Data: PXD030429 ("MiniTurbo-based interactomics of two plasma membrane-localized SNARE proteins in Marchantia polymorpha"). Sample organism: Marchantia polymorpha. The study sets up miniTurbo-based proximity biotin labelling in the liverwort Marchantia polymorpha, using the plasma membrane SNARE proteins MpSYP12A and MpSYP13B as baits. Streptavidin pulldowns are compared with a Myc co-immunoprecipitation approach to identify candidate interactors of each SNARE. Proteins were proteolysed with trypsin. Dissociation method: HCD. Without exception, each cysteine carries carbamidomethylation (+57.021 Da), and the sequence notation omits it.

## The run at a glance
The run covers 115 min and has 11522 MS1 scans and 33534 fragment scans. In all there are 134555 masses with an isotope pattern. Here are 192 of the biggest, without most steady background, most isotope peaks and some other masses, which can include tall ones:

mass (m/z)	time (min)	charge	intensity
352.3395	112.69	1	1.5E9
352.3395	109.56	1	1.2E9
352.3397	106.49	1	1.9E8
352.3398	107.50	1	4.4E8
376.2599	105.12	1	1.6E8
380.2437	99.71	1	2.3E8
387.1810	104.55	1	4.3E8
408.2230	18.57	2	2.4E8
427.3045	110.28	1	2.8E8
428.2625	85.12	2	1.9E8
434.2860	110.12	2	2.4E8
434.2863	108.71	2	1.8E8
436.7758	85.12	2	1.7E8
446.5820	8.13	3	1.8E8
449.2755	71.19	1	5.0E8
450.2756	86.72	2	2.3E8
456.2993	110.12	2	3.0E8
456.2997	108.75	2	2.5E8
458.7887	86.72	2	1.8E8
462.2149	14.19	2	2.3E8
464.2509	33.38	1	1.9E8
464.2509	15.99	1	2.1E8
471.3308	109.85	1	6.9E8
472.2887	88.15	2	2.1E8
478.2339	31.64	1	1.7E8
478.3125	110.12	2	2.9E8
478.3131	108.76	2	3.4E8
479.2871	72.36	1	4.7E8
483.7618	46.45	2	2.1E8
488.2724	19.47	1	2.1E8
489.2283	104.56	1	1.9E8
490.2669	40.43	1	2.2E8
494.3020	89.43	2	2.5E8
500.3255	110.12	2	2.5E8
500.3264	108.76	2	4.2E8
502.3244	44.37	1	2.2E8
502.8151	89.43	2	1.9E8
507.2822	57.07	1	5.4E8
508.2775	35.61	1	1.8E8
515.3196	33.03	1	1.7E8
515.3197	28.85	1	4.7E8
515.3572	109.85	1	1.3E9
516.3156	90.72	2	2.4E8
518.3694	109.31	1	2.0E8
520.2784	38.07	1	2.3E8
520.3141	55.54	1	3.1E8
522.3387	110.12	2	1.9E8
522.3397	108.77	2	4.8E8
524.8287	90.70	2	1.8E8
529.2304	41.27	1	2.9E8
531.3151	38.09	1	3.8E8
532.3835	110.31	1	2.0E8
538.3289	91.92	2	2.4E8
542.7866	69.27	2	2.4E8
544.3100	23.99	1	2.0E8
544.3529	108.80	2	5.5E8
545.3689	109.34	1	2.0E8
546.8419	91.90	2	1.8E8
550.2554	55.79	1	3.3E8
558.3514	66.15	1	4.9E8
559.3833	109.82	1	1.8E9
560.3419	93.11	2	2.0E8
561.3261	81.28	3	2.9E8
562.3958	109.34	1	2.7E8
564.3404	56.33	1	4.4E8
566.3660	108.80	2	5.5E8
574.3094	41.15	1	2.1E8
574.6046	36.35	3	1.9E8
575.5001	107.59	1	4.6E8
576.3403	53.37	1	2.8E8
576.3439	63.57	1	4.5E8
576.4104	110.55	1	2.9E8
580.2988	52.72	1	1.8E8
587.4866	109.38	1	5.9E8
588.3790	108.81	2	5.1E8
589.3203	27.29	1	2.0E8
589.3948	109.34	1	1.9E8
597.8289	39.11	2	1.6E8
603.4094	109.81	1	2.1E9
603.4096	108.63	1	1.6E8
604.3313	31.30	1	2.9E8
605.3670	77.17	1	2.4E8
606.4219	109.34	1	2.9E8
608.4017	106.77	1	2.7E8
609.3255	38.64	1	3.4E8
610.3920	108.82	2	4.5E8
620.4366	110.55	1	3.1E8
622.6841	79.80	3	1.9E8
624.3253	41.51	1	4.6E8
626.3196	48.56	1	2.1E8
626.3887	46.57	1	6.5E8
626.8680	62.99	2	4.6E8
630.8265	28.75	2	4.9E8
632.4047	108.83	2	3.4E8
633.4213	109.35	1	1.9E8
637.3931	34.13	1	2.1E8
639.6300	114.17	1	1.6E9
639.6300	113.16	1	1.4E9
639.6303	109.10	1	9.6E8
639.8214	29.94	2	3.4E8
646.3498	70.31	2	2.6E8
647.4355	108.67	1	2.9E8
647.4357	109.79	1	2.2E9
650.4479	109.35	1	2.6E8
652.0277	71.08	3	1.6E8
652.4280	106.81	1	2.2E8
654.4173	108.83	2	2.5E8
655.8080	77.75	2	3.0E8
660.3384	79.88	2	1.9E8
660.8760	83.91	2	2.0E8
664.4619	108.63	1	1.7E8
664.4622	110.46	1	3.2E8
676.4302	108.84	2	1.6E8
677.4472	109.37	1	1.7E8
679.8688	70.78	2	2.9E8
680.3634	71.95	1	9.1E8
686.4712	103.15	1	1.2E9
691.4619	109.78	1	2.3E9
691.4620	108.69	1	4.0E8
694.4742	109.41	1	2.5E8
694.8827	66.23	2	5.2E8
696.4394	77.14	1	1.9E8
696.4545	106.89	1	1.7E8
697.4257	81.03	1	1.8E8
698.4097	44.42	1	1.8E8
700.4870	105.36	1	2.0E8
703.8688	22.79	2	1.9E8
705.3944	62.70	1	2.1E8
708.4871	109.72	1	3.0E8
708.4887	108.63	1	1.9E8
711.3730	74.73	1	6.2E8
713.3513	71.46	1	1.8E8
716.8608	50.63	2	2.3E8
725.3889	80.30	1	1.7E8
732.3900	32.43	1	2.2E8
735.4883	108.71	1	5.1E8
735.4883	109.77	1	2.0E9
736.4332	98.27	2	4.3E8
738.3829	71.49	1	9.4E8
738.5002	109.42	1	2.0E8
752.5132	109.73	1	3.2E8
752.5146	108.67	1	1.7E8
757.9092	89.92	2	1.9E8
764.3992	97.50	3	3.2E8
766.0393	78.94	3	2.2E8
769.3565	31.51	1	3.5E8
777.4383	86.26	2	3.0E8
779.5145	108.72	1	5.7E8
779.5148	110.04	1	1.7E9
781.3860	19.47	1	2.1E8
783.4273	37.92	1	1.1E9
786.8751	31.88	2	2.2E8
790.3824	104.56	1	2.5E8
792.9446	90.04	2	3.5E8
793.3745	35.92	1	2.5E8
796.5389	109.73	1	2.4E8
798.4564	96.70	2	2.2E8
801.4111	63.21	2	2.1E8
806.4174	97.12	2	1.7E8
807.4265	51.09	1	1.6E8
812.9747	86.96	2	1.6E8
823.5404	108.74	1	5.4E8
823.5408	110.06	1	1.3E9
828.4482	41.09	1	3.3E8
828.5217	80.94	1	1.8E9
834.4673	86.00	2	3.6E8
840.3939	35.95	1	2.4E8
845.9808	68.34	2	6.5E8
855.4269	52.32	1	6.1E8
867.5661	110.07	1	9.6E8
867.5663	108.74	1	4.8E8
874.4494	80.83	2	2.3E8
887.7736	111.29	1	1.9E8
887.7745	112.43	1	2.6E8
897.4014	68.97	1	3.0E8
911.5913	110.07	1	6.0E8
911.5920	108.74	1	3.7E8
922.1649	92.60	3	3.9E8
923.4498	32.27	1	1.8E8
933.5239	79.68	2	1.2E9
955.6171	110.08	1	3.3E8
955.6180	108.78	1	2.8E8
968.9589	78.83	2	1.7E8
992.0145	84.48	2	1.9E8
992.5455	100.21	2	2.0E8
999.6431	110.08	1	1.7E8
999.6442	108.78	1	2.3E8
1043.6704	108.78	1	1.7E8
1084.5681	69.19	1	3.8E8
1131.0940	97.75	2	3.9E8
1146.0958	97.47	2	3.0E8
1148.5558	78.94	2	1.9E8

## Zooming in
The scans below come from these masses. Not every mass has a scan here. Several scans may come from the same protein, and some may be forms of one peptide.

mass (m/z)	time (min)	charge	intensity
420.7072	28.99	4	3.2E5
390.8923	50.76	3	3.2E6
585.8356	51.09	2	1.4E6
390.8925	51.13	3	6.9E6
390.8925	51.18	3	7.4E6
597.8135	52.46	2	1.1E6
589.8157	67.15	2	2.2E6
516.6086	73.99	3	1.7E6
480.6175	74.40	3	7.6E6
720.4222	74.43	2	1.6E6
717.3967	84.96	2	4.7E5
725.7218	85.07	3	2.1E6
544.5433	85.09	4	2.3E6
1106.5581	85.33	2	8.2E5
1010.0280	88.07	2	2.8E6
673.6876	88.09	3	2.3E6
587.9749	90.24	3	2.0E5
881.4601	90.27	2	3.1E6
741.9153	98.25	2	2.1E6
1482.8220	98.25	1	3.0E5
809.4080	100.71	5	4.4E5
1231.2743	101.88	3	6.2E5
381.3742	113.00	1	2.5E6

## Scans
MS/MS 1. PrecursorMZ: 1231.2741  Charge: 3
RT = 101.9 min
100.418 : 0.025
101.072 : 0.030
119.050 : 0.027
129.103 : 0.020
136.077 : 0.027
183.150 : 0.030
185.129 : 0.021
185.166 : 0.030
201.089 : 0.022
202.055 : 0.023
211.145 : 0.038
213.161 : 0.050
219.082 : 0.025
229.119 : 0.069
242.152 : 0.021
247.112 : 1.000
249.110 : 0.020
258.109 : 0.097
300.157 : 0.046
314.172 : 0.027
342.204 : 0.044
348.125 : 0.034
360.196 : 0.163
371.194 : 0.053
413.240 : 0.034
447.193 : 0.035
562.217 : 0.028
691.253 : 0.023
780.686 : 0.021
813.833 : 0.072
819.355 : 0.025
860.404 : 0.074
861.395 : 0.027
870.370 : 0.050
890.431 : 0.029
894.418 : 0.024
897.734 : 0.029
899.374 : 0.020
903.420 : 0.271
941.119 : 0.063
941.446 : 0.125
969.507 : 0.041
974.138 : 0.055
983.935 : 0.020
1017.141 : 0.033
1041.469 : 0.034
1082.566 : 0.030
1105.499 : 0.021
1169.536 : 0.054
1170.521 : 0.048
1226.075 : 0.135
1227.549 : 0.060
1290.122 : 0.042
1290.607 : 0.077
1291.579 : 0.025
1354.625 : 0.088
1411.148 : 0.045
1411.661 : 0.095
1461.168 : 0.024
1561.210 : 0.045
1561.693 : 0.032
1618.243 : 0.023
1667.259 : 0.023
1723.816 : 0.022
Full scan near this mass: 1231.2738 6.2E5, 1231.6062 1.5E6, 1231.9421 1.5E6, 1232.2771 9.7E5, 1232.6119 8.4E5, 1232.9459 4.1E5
Call: AM[Oxidation]EVDEKPTEDYSDIGGLDKQIQELVEAIVLPM (99%)
Source protein: AAA+ ATPase domain-containing protein (AXG93_862s1010, A0A176WJA4)
Peak labels: y2 (247.112) | y3 (360.196) | b2 (219.082) | b3 (348.125) | b4 (447.193) | b5 (562.217) | b6 (691.253) | b7 (819.355) | b14^2 (813.833) | b15^2 (870.370) | b18^2 (983.935) | b20^2 (1105.499) | b21^2 (1169.536) | b22^2 (1226.075) | b24^2 (1354.625) | b25^2 (1411.148) | y20-NH3^2 (1082.566) | b8-NH3 (899.374) | LP-CO internal (183.150) | AI internal (185.129) | LV-CO internal (185.166) | EA internal (201.089) | LP internal (211.145) | LV internal (213.161) | EV internal (229.119) | QI internal (242.152) | QE internal (258.109) | VEA internal (300.157) | EAI internal (314.172) | ELV internal (342.204) | IQE internal (371.194) | LVEA internal (413.240) | Q immonium (101.072) | Y immonium (136.077) | b25^2 M+1 (1411.661)

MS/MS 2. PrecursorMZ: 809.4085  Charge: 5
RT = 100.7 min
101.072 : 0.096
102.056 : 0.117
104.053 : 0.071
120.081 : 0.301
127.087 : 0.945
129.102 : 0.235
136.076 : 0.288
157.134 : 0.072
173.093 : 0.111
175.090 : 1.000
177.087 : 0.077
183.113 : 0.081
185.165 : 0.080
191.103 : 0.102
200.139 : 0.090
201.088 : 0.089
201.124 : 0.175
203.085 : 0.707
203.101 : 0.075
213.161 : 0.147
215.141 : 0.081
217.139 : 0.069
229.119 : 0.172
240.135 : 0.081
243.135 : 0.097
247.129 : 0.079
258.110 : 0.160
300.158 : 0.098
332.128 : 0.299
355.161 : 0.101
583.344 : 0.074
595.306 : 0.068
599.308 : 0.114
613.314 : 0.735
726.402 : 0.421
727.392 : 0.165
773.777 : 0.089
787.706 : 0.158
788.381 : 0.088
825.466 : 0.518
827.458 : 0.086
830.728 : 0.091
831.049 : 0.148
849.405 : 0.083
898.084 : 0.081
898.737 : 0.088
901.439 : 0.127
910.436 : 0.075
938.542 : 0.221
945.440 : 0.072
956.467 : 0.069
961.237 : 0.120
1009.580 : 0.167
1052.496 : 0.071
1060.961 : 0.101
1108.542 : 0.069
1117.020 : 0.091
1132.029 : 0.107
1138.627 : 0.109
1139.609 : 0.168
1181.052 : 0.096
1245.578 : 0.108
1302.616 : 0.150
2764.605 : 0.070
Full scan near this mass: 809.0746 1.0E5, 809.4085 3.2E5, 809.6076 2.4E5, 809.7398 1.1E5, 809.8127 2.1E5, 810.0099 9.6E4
Call: AMEVDEKPTEDYSDIGGLDKQIQELVEAIVLPMTHK as its M+1 isotope (90%)
Source protein: AAA+ ATPase domain-containing protein (AXG93_862s1010, A0A176WJA4)
Peak labels: y5 (613.314) | y6 (726.402) | y7 (825.466) | y8 (938.542) | y9 (1009.580) | y10 (1138.627) | b2 (203.085) | b3 (332.128) | b24^3 (898.084) | y1-H2O (129.102) | y5-H2O (595.306) | a2 (175.090) | EA-CO internal (173.093) | LV-CO internal (185.165) | EA internal (201.088) | EV-CO internal (201.124) | LV internal (213.161) | EL-CO internal (215.141) | EV internal (229.119) | EL internal (243.135) | QE internal (258.110) | VEA internal (300.158) | Q immonium (101.072) | E immonium (102.056) | M immonium (104.053) | Y immonium (136.076)

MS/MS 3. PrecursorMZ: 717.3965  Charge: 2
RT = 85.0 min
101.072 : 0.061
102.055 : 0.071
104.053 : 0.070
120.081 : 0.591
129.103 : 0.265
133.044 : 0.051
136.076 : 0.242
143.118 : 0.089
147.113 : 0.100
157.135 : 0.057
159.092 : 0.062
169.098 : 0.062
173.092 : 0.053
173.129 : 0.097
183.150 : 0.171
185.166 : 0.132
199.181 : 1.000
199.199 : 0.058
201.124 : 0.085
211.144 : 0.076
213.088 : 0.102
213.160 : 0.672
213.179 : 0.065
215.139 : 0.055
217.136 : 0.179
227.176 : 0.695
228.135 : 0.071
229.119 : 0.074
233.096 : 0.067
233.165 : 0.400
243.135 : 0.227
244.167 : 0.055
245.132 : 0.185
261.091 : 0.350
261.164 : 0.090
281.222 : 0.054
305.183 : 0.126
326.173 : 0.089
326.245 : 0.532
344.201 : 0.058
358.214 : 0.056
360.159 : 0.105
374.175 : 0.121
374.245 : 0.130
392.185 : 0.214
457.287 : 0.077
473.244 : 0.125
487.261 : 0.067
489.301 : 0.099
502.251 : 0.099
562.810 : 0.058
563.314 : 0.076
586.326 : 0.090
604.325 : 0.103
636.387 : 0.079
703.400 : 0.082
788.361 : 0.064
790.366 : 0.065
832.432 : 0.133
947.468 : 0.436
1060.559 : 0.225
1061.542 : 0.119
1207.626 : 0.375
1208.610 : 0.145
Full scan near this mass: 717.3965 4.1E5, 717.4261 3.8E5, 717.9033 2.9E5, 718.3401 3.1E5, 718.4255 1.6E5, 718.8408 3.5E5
Call: IIFIDEVDAIGTK (99%)
Source protein: AAA+ ATPase domain-containing protein (AXG93_862s1010, A0A176WJA4)
Peak labels: y1 (147.113) | y3 (305.183) | y5 (489.301) | y6 (604.325) | y7 (703.400) | y8 (832.432) | y9 (947.468) | y10 (1060.559) | y11 (1207.626) | b2 (227.176) | b3 (374.245) | y1-H2O (129.103) | y6-H2O (586.326) | a2 (199.181) | E immonium (102.055) | F immonium (120.081)

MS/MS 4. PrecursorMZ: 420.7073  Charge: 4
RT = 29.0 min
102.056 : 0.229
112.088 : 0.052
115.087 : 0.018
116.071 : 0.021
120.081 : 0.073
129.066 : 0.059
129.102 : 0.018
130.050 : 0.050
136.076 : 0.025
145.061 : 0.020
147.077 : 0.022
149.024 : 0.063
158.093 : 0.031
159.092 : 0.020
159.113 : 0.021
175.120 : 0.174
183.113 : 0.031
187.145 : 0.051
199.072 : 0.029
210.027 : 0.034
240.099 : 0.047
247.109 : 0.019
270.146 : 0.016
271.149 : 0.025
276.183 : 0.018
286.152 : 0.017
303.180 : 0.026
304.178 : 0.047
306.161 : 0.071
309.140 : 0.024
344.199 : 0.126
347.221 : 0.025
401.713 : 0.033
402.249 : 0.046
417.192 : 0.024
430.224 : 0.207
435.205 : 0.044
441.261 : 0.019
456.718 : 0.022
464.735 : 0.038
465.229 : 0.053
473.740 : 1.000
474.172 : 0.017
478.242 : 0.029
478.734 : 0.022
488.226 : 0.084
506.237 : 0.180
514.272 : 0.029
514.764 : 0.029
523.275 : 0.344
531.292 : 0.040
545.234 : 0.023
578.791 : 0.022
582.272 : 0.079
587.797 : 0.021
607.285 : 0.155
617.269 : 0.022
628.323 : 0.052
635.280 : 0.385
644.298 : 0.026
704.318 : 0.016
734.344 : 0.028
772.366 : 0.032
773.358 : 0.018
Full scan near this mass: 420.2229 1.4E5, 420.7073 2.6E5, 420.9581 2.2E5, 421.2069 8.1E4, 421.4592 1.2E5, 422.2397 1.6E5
Call: RFDSEVSGDREVQR (99%)
Source protein: AAA+ ATPase domain-containing protein (AXG93_862s1010, A0A176WJA4)
Peak labels: y1 (175.120) | y2 (303.180) | y3 (402.249) | y4 (531.292) | y5^2 (344.199) | y6^2 (401.713) | y7^2 (430.224) | y8^2 (473.740) | y9^2 (523.275) | y10^2 (587.797) | b2 (304.178) | b4 (506.237) | b5 (635.280) | b6 (734.344) | y1-NH3 (158.093) | y2-NH3 (286.152) | y8-H2O^2 (464.735) | y8-NH3^2 (465.229) | y9-NH3^2 (514.764) | y10-H2O^2 (578.791) | b4-H2O (488.226) | b5-H2O (617.269) | b5-H2O^2 (309.140) | a2 (276.183) | a4 (478.242) | a5 (607.285) | SG internal (145.061) | E immonium (102.056) | R-NH3 immonium (112.088) | F immonium (120.081)

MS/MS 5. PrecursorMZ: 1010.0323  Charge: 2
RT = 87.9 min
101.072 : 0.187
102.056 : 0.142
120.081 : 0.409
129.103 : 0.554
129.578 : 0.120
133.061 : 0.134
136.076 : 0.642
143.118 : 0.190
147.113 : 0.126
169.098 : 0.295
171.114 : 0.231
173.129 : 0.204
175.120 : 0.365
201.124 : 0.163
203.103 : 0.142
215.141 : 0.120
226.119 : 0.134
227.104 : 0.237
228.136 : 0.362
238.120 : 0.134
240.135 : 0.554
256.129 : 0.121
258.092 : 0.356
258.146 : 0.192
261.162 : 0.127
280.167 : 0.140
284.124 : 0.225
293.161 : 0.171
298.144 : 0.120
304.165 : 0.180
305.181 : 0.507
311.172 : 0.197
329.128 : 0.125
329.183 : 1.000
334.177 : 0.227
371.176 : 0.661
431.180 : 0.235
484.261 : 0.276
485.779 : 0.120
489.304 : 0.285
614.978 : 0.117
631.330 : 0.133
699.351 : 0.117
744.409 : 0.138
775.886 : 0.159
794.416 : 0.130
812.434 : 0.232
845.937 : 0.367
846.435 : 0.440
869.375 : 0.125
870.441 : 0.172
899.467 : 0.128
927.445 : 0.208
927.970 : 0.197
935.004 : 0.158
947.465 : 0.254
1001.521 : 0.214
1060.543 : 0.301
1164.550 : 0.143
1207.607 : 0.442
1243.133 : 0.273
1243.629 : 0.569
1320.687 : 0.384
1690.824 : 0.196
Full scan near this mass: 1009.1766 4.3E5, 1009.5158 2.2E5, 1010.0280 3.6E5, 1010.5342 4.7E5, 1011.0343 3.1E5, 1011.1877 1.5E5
Against scan 3, this peptide measures about 585.27 Da heavier. The peaks in common include scan 3's y1, y3, y5, y9, y10 and y11. Shifted by that mass: scan 3's b2 to 812.434 (b7 here).
Call: EKAPCIIFIDEVDAIGTK (99%)
Source protein: AAA+ ATPase domain-containing protein (AXG93_862s1010, A0A176WJA4)
Peak labels: y1 (147.113) | y3 (305.181) | y5 (489.304) | y9 (947.465) | y10 (1060.543) | y11 (1207.607) | y12 (1320.687) | y15^2 (845.937) | b2 (258.146) | b3 (329.183) | b6 (699.351) | b7 (812.434) | y1-H2O (129.103) | b2-H2O (240.135) | b3-H2O (311.172) | b7-H2O (794.416) | b17-H2O^2 (927.970) | a1 (102.056) | precursor-NH3^2 (1001.521) | APC internal (329.128) | PCI internal (371.176) | PCII internal (484.261) | PCIIF internal (631.330) | PCIIFI internal (744.409) | F immonium (120.081) | y15^2 M+1 (846.435)

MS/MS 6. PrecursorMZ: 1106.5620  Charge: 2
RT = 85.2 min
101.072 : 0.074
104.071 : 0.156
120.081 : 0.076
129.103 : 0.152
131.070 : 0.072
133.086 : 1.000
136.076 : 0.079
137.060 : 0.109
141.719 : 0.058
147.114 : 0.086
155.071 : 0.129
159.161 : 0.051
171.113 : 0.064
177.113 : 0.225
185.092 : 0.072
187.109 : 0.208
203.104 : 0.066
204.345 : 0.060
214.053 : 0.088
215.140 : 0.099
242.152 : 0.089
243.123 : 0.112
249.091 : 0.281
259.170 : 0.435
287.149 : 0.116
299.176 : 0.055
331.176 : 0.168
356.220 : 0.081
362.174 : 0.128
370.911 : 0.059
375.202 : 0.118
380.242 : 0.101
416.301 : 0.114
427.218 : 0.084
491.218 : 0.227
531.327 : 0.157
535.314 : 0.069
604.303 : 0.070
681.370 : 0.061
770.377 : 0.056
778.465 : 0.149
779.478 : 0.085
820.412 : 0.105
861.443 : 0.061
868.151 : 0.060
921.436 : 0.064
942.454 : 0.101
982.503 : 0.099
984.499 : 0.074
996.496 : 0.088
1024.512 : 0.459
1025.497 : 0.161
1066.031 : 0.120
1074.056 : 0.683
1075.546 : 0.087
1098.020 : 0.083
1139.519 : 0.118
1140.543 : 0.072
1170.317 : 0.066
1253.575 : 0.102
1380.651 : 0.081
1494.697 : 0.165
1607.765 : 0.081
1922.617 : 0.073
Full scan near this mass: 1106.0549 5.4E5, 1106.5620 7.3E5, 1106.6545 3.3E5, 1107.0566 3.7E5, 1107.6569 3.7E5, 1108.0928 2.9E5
Call: TM[Oxidation]LELLN[Deamidated]QLDGFSSDDRIK (45%); alternatively TM[Oxidation]LELLNQLDGFSSDDRIK as its M+1 isotope (25%); alternatively TM[Oxidation]LELLNQ[Deamidated]LDGFSSDDRIK (20%)
Source protein: AAA+ ATPase domain-containing protein (AXG93_862s1010, A0A176WJA4)
Peak labels (top candidate): y1 (147.114) | y3 (416.301) | y4 (531.327) | y7 (820.412) | y9 (1024.512) | y10 (1139.519) | y15^2 (861.443) | y17^2 (982.503) | b2 (249.091) | b3 (362.174) | b4 (491.218) | b5 (604.303) | y1-H2O (129.103) | b2-CH4SO (185.092) | b4-CH4SO (427.218) | b8-H2O (942.454) | precursor-NH3^2 (1098.020) | LEL internal (356.220) | Q immonium (101.072) | F immonium (120.081)

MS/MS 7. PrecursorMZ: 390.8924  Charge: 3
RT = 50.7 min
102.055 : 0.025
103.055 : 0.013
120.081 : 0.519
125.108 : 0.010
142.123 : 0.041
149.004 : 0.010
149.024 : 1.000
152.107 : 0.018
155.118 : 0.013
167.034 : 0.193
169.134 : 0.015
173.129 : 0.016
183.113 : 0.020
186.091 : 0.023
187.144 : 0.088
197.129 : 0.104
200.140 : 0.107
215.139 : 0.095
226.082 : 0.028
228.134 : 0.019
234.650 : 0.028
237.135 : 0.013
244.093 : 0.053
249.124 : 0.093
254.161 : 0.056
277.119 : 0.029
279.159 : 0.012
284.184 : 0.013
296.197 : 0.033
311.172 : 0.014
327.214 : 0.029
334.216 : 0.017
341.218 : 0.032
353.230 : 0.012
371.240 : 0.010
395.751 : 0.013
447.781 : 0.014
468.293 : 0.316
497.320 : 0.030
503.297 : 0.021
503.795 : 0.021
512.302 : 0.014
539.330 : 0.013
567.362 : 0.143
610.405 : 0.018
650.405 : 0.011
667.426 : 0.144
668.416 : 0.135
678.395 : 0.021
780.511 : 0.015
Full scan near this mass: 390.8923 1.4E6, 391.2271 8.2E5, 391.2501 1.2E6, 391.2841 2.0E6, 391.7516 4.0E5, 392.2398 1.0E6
Call: FENIGIRPPK (99%)
Source protein: AAA+ ATPase domain-containing protein (AXG93_862s1010, A0A176WJA4)
Peak labels: y3 (341.218) | y4 (497.320) | y5 (610.405) | y6 (667.426) | y6^2 (334.216) | y7 (780.511) | y8^2 (447.781) | y9^2 (512.302) | b2 (277.119) | y6-NH3 (650.405) | y9-H2O^2 (503.297) | a2 (249.124) | GIR internal (327.214) | E immonium (102.055) | F immonium (120.081) | y9-H2O^2 M+1 (503.795)

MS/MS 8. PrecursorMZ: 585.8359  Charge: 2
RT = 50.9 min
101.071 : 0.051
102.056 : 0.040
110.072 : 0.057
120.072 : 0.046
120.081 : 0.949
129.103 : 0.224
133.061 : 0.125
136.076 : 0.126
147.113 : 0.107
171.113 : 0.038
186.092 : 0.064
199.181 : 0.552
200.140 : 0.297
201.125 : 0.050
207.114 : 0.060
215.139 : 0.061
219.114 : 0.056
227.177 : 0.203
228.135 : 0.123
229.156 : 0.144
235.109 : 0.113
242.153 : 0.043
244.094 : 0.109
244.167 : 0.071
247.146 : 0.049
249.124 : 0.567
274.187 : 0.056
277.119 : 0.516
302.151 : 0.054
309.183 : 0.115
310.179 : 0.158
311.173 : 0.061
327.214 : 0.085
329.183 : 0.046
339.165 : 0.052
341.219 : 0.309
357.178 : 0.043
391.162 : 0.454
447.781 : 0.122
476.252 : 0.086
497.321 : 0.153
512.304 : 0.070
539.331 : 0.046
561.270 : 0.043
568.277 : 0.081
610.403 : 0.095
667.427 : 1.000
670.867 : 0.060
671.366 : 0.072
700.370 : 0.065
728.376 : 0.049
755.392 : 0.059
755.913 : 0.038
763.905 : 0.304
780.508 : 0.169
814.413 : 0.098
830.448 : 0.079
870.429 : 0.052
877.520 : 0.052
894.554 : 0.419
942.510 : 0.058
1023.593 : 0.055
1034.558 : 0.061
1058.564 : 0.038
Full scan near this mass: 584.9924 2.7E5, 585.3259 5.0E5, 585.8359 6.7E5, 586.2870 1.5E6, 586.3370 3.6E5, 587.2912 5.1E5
The same neutral mass as scan 7, in a different charge state and at about the same time. The peaks in common include scan 7's b2, y3, y4, y5, y6, y7, y8^2 and y9^2.
Call: FENIGIRPPK (99%)
Source protein: AAA+ ATPase domain-containing protein (AXG93_862s1010, A0A176WJA4)
Peak labels: y1 (147.113) | y2 (244.167) | y3 (341.219) | y4 (497.321) | y5 (610.403) | y6 (667.427) | y7 (780.508) | y8 (894.554) | y8^2 (447.781) | y9 (1023.593) | y9^2 (512.304) | b2 (277.119) | b3 (391.162) | b5 (561.270) | b7 (830.448) | y1-H2O (129.103) | y8-NH3 (877.520) | a2 (249.124) | IG internal (171.113) | NI-CO internal (200.140) | NI internal (228.135) | EN internal (244.094) | GIR internal (327.214) | ENI-H2O internal (339.165) | ENI internal (357.178) | E immonium (102.056) | F immonium (120.081)

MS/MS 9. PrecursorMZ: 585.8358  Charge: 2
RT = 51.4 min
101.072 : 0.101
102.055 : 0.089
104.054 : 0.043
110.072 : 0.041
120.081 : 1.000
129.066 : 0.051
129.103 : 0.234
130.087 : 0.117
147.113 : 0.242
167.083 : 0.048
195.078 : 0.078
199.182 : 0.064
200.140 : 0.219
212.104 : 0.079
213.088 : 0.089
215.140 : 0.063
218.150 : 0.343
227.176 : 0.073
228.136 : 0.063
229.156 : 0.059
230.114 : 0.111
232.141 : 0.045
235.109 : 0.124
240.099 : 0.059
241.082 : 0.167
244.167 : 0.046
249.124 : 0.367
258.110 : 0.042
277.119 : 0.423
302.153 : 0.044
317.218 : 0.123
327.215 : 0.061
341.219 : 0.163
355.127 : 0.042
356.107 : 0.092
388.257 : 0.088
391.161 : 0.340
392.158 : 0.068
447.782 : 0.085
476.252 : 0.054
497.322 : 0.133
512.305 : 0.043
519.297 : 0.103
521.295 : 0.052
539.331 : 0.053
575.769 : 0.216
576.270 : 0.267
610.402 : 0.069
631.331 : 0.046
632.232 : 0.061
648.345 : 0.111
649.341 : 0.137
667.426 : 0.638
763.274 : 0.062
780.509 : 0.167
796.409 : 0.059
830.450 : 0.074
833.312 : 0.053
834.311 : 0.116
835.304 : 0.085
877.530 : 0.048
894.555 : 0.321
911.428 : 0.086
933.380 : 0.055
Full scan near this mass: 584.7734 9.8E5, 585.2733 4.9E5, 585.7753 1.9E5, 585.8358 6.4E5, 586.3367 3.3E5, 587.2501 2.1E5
The same precursor as scan 8. Shared peaks include that scan's y3, y4, y5, y6, y7, y8, y8^2 and y9^2.
Call: FENIGIRPPK (99%)
Source protein: AAA+ ATPase domain-containing protein (AXG93_862s1010, A0A176WJA4)
Peak labels: y1 (147.113) | y2 (244.167) | y3 (341.219) | y4 (497.322) | y5 (610.402) | y6 (667.426) | y7 (780.509) | y8 (894.555) | y8^2 (447.782) | y9^2 (512.305) | b2 (277.119) | b3 (391.161) | b7 (830.450) | y1-H2O (129.103) | y1-NH3 (130.087) | y8-NH3 (877.530) | a2 (249.124) | NI-CO internal (200.140) | NI internal (228.136) | GIR internal (327.215) | E immonium (102.055) | F immonium (120.081)

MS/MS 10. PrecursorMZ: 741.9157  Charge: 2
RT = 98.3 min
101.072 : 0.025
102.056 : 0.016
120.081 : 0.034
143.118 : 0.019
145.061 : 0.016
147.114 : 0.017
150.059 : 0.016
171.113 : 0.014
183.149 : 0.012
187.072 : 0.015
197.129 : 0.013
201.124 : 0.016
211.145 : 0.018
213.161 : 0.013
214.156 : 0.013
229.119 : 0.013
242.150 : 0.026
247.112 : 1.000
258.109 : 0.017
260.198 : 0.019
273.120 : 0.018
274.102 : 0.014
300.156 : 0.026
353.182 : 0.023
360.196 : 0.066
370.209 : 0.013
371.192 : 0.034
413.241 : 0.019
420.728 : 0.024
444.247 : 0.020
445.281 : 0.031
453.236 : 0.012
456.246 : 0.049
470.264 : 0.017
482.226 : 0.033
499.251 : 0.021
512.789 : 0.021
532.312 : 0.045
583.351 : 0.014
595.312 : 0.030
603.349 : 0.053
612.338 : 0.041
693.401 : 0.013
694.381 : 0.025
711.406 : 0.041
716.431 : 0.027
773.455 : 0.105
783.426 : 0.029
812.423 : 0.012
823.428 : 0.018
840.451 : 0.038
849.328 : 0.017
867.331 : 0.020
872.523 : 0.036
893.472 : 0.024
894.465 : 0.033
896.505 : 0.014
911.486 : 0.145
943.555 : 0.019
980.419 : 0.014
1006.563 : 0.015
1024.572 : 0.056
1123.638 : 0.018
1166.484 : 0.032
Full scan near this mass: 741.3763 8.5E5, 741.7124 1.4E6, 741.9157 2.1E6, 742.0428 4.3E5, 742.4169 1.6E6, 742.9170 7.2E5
Call: QIQELVEAIVLPM (99%)
Source protein: AAA+ ATPase domain-containing protein (AXG93_862s1010, A0A176WJA4)
Peak labels: y1 (150.059) | y2 (247.112) | y3 (360.196) | b2 (242.150) | b3 (370.209) | b4 (499.251) | b5 (612.338) | b6 (711.406) | b7 (840.451) | b8 (911.486) | b9 (1024.572) | b10 (1123.638) | b3-NH3 (353.182) | b4-NH3 (482.226) | b5-NH3 (595.312) | b6-H2O (693.401) | b6-NH3 (694.381) | b7-NH3 (823.428) | b8-H2O (893.472) | b8-NH3 (894.465) | b9-H2O (1006.563) | a1 (101.072) | a2 (214.156) | LP-CO internal (183.149) | VE-CO internal (201.124) | LP internal (211.145) | LV internal (213.161) | VE internal (229.119) | QE internal (258.109) | VEA internal (300.156) | IQE internal (371.192) | LVEA internal (413.241) | QELV internal (470.264) | E immonium (102.056)

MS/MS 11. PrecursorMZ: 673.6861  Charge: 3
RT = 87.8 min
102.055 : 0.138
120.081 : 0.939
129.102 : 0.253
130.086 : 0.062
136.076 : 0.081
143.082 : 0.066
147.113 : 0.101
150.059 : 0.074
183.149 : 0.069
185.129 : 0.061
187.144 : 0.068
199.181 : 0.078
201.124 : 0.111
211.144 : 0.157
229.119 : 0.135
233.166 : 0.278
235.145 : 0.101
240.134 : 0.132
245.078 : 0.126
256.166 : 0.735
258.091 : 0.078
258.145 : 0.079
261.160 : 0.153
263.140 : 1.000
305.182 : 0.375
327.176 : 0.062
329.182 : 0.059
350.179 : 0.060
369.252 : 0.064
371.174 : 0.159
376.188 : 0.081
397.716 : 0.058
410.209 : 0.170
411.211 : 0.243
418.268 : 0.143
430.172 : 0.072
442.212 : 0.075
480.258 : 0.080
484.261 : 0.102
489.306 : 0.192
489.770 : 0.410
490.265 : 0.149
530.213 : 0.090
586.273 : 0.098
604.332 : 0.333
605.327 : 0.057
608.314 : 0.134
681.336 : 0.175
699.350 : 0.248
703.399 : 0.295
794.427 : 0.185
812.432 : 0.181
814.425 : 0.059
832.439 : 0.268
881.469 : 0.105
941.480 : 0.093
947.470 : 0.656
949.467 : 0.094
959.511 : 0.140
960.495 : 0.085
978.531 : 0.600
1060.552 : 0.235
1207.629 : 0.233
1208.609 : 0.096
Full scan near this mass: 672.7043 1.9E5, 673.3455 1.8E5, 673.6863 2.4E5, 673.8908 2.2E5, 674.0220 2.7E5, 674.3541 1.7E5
The same neutral mass as scan 5, in a different charge state and at about the same time. The peaks in common include scan 5's b6, b7, y1, y3, y5, y9, y10 and y11.
Call: EKAPCIIFIDEVDAIGTK (99%)
Source protein: AAA+ ATPase domain-containing protein (AXG93_862s1010, A0A176WJA4)
Peak labels: y1 (147.113) | y3 (305.182) | y4 (418.268) | y5 (489.306) | y6 (604.332) | y7 (703.399) | y8 (832.439) | y9 (947.470) | y10 (1060.552) | y11 (1207.629) | y16^2 (881.469) | b2 (258.145) | b3 (329.182) | b5 (586.273) | b6 (699.350) | b6^2 (350.179) | b7 (812.432) | b8 (959.511) | b8^2 (480.258) | y1-H2O (129.102) | y1-NH3 (130.086) | y4-NH3^2 (201.124) | y8-H2O (814.425) | b2-H2O (240.134) | b6-H2O (681.336) | b7-H2O (794.427) | b7-H2O^2 (397.716) | b8-H2O (941.480) | a1 (102.055) | AI internal (185.129) | ID internal (229.119) | IF-CO internal (233.166) | DE internal (245.078) | PC internal (258.091) | IF internal (261.160) | PCI internal (371.174) | FID internal (376.188) | APCI internal (442.212) | PCII internal (484.261) | F immonium (120.081)

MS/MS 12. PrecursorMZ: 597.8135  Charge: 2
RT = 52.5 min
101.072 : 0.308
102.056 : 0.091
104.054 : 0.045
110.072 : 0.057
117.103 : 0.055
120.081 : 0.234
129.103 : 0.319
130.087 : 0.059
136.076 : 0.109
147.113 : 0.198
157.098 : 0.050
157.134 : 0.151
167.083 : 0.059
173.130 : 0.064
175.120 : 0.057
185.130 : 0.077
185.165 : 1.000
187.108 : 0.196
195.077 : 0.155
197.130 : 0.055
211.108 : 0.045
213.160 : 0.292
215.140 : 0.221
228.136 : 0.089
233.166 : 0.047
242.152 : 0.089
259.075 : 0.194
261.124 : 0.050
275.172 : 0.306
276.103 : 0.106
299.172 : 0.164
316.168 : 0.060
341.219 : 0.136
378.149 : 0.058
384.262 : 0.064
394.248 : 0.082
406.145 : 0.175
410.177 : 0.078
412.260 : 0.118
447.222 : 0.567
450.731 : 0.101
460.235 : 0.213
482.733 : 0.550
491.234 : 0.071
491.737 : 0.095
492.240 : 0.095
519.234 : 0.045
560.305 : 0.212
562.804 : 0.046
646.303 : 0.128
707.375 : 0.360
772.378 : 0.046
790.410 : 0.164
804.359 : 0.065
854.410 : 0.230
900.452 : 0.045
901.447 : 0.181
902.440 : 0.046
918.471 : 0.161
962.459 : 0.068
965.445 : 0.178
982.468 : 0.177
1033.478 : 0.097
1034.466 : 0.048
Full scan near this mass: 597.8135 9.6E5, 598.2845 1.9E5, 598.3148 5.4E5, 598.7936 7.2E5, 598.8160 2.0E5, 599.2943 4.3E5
Call: LVQM[Oxidation]FIGDGAK (99%)
Source protein: AAA+ ATPase domain-containing protein (AXG93_862s1010, A0A176WJA4)
Peak labels: y1 (147.113) | y3 (275.172) | y5 (447.222) | y6 (560.305) | y7 (707.375) | y8 (854.410) | y9 (982.468) | y9^2 (491.737) | b2 (213.160) | b3 (341.219) | y1-H2O (129.103) | y1-NH3 (130.087) | y8-CH4SO (790.410) | y9-CH4SO (918.471) | y9-NH3 (965.445) | y9-H2O^2 (482.733) | b8-H2O (902.440) | a2 (185.165) | VQ internal (228.136) | QM[Oxidation] internal (276.103) | Q immonium (101.072) | M immonium (104.054) | F immonium (120.081) | y9^2 M+1 (492.240)

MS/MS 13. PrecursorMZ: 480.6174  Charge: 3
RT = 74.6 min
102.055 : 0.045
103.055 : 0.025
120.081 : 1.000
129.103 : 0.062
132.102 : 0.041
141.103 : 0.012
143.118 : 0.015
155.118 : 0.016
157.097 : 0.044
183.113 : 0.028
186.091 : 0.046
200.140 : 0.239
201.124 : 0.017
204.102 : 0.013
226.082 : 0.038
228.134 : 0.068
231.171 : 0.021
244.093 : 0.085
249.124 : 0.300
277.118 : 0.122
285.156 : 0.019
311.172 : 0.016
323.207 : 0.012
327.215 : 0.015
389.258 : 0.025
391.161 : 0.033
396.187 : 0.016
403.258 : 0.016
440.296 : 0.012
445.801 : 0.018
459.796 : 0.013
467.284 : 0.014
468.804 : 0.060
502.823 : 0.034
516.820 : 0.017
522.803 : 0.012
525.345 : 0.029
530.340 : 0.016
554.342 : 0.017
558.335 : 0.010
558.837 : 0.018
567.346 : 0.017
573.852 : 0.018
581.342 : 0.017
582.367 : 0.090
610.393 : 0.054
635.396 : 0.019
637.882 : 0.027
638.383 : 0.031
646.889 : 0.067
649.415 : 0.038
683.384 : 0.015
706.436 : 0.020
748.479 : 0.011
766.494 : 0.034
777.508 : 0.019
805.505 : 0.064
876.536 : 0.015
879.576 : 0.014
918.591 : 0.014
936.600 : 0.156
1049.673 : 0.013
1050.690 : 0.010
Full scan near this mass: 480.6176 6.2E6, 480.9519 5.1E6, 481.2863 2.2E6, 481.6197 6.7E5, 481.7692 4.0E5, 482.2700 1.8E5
Against scan 8, the neutral mass is about 269.17 Da heavier. Shared peaks include scan 8's b2 and b3. Shifted by that mass, divided by the ion's charge: scan 8's y3 to 610.393 (y6 here), y4 to 766.494 (y7 here), y5 to 879.576 (y8 here), y6 to 936.600 (y9 here), y8^2 to 582.367 (y11^2 here).
Call: FENIGIRPPKGVL (99%)
Source protein: AAA+ ATPase domain-containing protein (AXG93_862s1010, A0A176WJA4)
Peak labels: y1 (132.102) | y2 (231.171) | y6 (610.393) | y7 (766.494) | y8 (879.576) | y8^2 (440.296) | y9 (936.600) | y9^2 (468.804) | y10^2 (525.345) | y11^2 (582.367) | y12^2 (646.889) | b2 (277.118) | b3 (391.161) | y11-NH3^2 (573.852) | y12-H2O^2 (637.882) | a2 (249.124) | GV-CO internal (129.103) | GV internal (157.097) | NI-CO internal (200.140) | EN-H2O internal (226.082) | NI internal (228.134) | EN internal (244.093) | NIG internal (285.156) | PPK internal (323.207) | GIR internal (327.215) | E immonium (102.055) | F immonium (120.081) | y12-H2O^2 M+1 (638.383)

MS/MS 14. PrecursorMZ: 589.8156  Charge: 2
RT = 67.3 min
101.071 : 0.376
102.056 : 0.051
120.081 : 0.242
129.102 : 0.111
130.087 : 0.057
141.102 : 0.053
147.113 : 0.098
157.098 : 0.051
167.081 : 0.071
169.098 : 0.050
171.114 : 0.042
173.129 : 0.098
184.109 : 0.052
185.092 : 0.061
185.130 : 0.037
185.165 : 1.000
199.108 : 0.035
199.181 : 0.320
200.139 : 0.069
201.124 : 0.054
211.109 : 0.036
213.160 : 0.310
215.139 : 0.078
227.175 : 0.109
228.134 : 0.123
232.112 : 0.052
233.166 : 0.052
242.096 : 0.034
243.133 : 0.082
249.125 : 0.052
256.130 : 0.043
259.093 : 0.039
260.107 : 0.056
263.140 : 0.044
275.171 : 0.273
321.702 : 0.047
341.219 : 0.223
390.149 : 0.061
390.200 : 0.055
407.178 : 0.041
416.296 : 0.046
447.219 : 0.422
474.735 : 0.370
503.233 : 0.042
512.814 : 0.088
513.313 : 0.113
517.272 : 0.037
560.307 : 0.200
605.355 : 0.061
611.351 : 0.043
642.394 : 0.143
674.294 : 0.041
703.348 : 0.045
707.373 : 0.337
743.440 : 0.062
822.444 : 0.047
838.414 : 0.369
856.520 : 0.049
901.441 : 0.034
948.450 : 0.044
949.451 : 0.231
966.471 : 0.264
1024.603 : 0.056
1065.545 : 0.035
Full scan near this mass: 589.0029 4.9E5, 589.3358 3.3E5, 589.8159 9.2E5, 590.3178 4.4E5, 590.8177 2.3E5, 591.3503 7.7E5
Compared with scan 12, the neutral mass is about 16.00 Da lighter. Shared peaks include that scan's b2, b3, y1, y3, y5, y6 and y7. Shifted by that mass: scan 12's y8 to 838.414, y9 to 966.471.
Call: LVQMFIGDGAK (99%)
Source protein: AAA+ ATPase domain-containing protein (AXG93_862s1010, A0A176WJA4)
Peak labels: y1 (147.113) | y3 (275.171) | y4 (390.200) | y5 (447.219) | y6 (560.307) | y7 (707.373) | y8 (838.414) | y9 (966.471) | y10 (1065.545) | b2 (213.160) | b3 (341.219) | y1-H2O (129.102) | y1-NH3 (130.087) | y2-H2O (200.139) | y2-NH3 (201.124) | y9-NH3 (949.451) | y9-H2O^2 (474.735) | a2 (185.165) | IG internal (171.114) | VQ internal (228.134) | QM-CO internal (232.112) | QM internal (260.107) | QMF internal (407.178) | Q immonium (101.071) | F immonium (120.081)

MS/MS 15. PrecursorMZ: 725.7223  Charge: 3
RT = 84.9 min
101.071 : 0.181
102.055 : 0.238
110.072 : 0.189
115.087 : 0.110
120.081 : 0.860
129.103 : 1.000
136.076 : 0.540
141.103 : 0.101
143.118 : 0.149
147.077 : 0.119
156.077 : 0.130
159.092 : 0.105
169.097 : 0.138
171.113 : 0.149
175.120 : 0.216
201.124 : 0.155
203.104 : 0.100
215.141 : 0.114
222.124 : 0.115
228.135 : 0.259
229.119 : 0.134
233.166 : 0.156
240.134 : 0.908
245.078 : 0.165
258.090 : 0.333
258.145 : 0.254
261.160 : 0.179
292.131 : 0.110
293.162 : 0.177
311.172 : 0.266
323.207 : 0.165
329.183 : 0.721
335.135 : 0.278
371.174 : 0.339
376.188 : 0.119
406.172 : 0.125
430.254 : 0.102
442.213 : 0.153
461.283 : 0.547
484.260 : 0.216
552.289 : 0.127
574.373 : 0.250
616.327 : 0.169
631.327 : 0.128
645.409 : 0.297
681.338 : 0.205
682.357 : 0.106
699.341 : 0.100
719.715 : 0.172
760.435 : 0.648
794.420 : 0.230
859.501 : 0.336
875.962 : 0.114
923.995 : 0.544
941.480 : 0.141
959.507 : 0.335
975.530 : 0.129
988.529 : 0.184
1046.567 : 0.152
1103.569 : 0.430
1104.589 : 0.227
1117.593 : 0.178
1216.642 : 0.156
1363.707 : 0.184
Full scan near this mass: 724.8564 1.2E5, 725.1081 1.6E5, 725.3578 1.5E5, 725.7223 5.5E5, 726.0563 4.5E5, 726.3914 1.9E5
Compared with scan 5, this peptide measures about 156.10 Da heavier. The peaks in common include scan 5's b2, b3 and b6. Moved by the same mass: scan 5's y3 to 461.283 (y4 here), y5 to 645.409 (y6 here), y9 to 1103.569 (y10 here), y10 to 1216.642 (y11 here), y11 to 1363.707 (y12 here).
Call: EKAPCIIFIDEVDAIGTKR (99%)
Source protein: AAA+ ATPase domain-containing protein (AXG93_862s1010, A0A176WJA4)
Peak labels: y1 (175.120) | y4 (461.283) | y5 (574.373) | y6 (645.409) | y6^2 (323.207) | y7 (760.435) | y8 (859.501) | y8^2 (430.254) | y9 (988.529) | y10 (1103.569) | y10^2 (552.289) | y11 (1216.642) | y12 (1363.707) | y12^2 (682.357) | y16^2 (923.995) | y16^3 (616.327) | b2 (258.145) | b3 (329.183) | b6 (699.341) | b8 (959.507) | b2-H2O (240.134) | b3-H2O (311.172) | b6-H2O (681.338) | b7-H2O (794.420) | b8-H2O (941.480) | a1 (102.055) | precursor-H2O^3 (719.715) | AP-CO internal (141.103) | IG-CO internal (143.118) | AP internal (169.097) | IG internal (171.113) | ID-CO internal (201.124) | ID internal (229.119) | IF-CO internal (233.166) | DE internal (245.078) | PC internal (258.090) | IF internal (261.160) | PCI internal (371.174) | FID internal (376.188) | APCI internal (442.213) | PCII internal (484.260) | PCIIF internal (631.327) | F immonium (120.081)

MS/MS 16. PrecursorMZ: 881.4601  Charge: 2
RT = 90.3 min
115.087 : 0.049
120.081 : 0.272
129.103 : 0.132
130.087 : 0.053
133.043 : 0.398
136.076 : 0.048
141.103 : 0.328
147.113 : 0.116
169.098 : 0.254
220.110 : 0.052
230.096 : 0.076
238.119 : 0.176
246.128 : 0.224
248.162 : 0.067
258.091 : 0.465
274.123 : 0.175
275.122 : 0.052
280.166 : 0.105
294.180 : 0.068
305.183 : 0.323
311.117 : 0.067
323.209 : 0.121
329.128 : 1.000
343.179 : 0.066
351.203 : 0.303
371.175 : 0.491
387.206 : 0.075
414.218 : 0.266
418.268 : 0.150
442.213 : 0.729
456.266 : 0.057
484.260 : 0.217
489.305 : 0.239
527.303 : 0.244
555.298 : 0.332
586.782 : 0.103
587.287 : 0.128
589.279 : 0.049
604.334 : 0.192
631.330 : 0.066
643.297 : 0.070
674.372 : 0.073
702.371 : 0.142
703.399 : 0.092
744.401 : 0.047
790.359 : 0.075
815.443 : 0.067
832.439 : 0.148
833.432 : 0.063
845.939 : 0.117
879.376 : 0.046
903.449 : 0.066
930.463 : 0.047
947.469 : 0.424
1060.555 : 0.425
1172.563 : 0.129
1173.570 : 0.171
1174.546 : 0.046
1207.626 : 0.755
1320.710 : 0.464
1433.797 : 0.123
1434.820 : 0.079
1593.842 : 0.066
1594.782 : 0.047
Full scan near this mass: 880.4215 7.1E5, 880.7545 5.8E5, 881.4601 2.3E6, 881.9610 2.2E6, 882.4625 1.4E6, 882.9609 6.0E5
Compared with scan 11, the neutral mass is about 257.13 Da lighter. Recurring here: that scan's y4, y5, y6, y7, y8, y9, y10 and y11. Moved by the same mass: scan 11's b6 to 442.213 (b4 here), b7 to 555.298 (b5 here), b8 to 702.371 (b6 here).
Call: APCIIFIDEVDAIGTK (99%)
Source protein: AAA+ ATPase domain-containing protein (AXG93_862s1010, A0A176WJA4)
Peak labels: y1 (147.113) | y2 (248.162) | y3 (305.183) | y4 (418.268) | y5 (489.305) | y6 (604.334) | y7 (703.399) | y8 (832.439) | y9 (947.469) | y10 (1060.555) | y11 (1207.626) | y12 (1320.710) | y13 (1433.797) | y15^2 (845.939) | b2 (169.098) | b3 (329.128) | b4 (442.213) | b5 (555.298) | b6 (702.371) | b7 (815.443) | y1-H2O (129.103) | y1-NH3 (130.087) | b3-H2O (311.117) | a2 (141.103) | a4 (414.218) | a5 (527.303) | a6 (674.372) | PC-CO internal (230.096) | CI-CO internal (246.128) | PC internal (258.091) | CI internal (274.123) | PCI internal (371.175) | CII internal (387.206) | PCII internal (484.260) | PCIIF internal (631.330) | F immonium (120.081) | C(cam) immonium (133.043)

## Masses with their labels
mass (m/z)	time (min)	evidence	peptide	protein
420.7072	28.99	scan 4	RFDSEVSGDREVQR	AAA+ ATPase domain-containing protein (A0A176WJA4)
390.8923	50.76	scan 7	FENIGIRPPK	AAA+ ATPase domain-containing protein (A0A176WJA4)
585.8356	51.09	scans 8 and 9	FENIGIRPPK	AAA+ ATPase domain-containing protein (A0A176WJA4)
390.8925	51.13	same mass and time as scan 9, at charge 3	FENIGIRPPK	AAA+ ATPase domain-containing protein (A0A176WJA4)
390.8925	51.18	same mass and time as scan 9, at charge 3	FENIGIRPPK	AAA+ ATPase domain-containing protein (A0A176WJA4)
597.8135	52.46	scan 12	LVQM[Oxidation]FIGDGAK	AAA+ ATPase domain-containing protein (A0A176WJA4)
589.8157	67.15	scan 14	LVQMFIGDGAK	AAA+ ATPase domain-containing protein (A0A176WJA4)
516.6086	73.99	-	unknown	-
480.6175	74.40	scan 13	FENIGIRPPKGVL	AAA+ ATPase domain-containing protein (A0A176WJA4)
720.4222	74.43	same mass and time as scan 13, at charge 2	FENIGIRPPKGVL	AAA+ ATPase domain-containing protein (A0A176WJA4)
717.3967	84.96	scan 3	IIFIDEVDAIGTK	AAA+ ATPase domain-containing protein (A0A176WJA4)
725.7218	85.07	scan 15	EKAPCIIFIDEVDAIGTKR	AAA+ ATPase domain-containing protein (A0A176WJA4)
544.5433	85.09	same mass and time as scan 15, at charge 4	EKAPCIIFIDEVDAIGTKR	AAA+ ATPase domain-containing protein (A0A176WJA4)
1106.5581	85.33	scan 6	TM[Oxidation]LELLN[Deamidated]QLDGFSSDDRIK (uncertain)	AAA+ ATPase domain-containing protein (A0A176WJA4)
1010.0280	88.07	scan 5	EKAPCIIFIDEVDAIGTK	AAA+ ATPase domain-containing protein (A0A176WJA4)
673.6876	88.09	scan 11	EKAPCIIFIDEVDAIGTK	AAA+ ATPase domain-containing protein (A0A176WJA4)
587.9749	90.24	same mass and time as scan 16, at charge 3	APCIIFIDEVDAIGTK	AAA+ ATPase domain-containing protein (A0A176WJA4)
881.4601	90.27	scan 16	APCIIFIDEVDAIGTK	AAA+ ATPase domain-containing protein (A0A176WJA4)
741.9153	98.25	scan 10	QIQELVEAIVLPM	AAA+ ATPase domain-containing protein (A0A176WJA4)
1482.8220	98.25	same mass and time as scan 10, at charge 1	QIQELVEAIVLPM	AAA+ ATPase domain-containing protein (A0A176WJA4)
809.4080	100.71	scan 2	AMEVDEKPTEDYSDIGGLDKQIQELVEAIVLPMTHK as its M+1 isotope	AAA+ ATPase domain-containing protein (A0A176WJA4)
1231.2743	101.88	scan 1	AM[Oxidation]EVDEKPTEDYSDIGGLDKQIQELVEAIVLPM	AAA+ ATPase domain-containing protein (A0A176WJA4)
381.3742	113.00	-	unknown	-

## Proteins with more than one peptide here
- Scans 1, 2, 3, 4, 5, 6, 7, 8, 9, 10, 11, 12, 13, 14, 15 and 16: 12 peptides of AAA+ ATPase domain-containing protein (AXG93_862s1010, A0A176WJA4). These scans cover residues 159-194, 197-209, 241-251 and 262-312 of its 424 residues.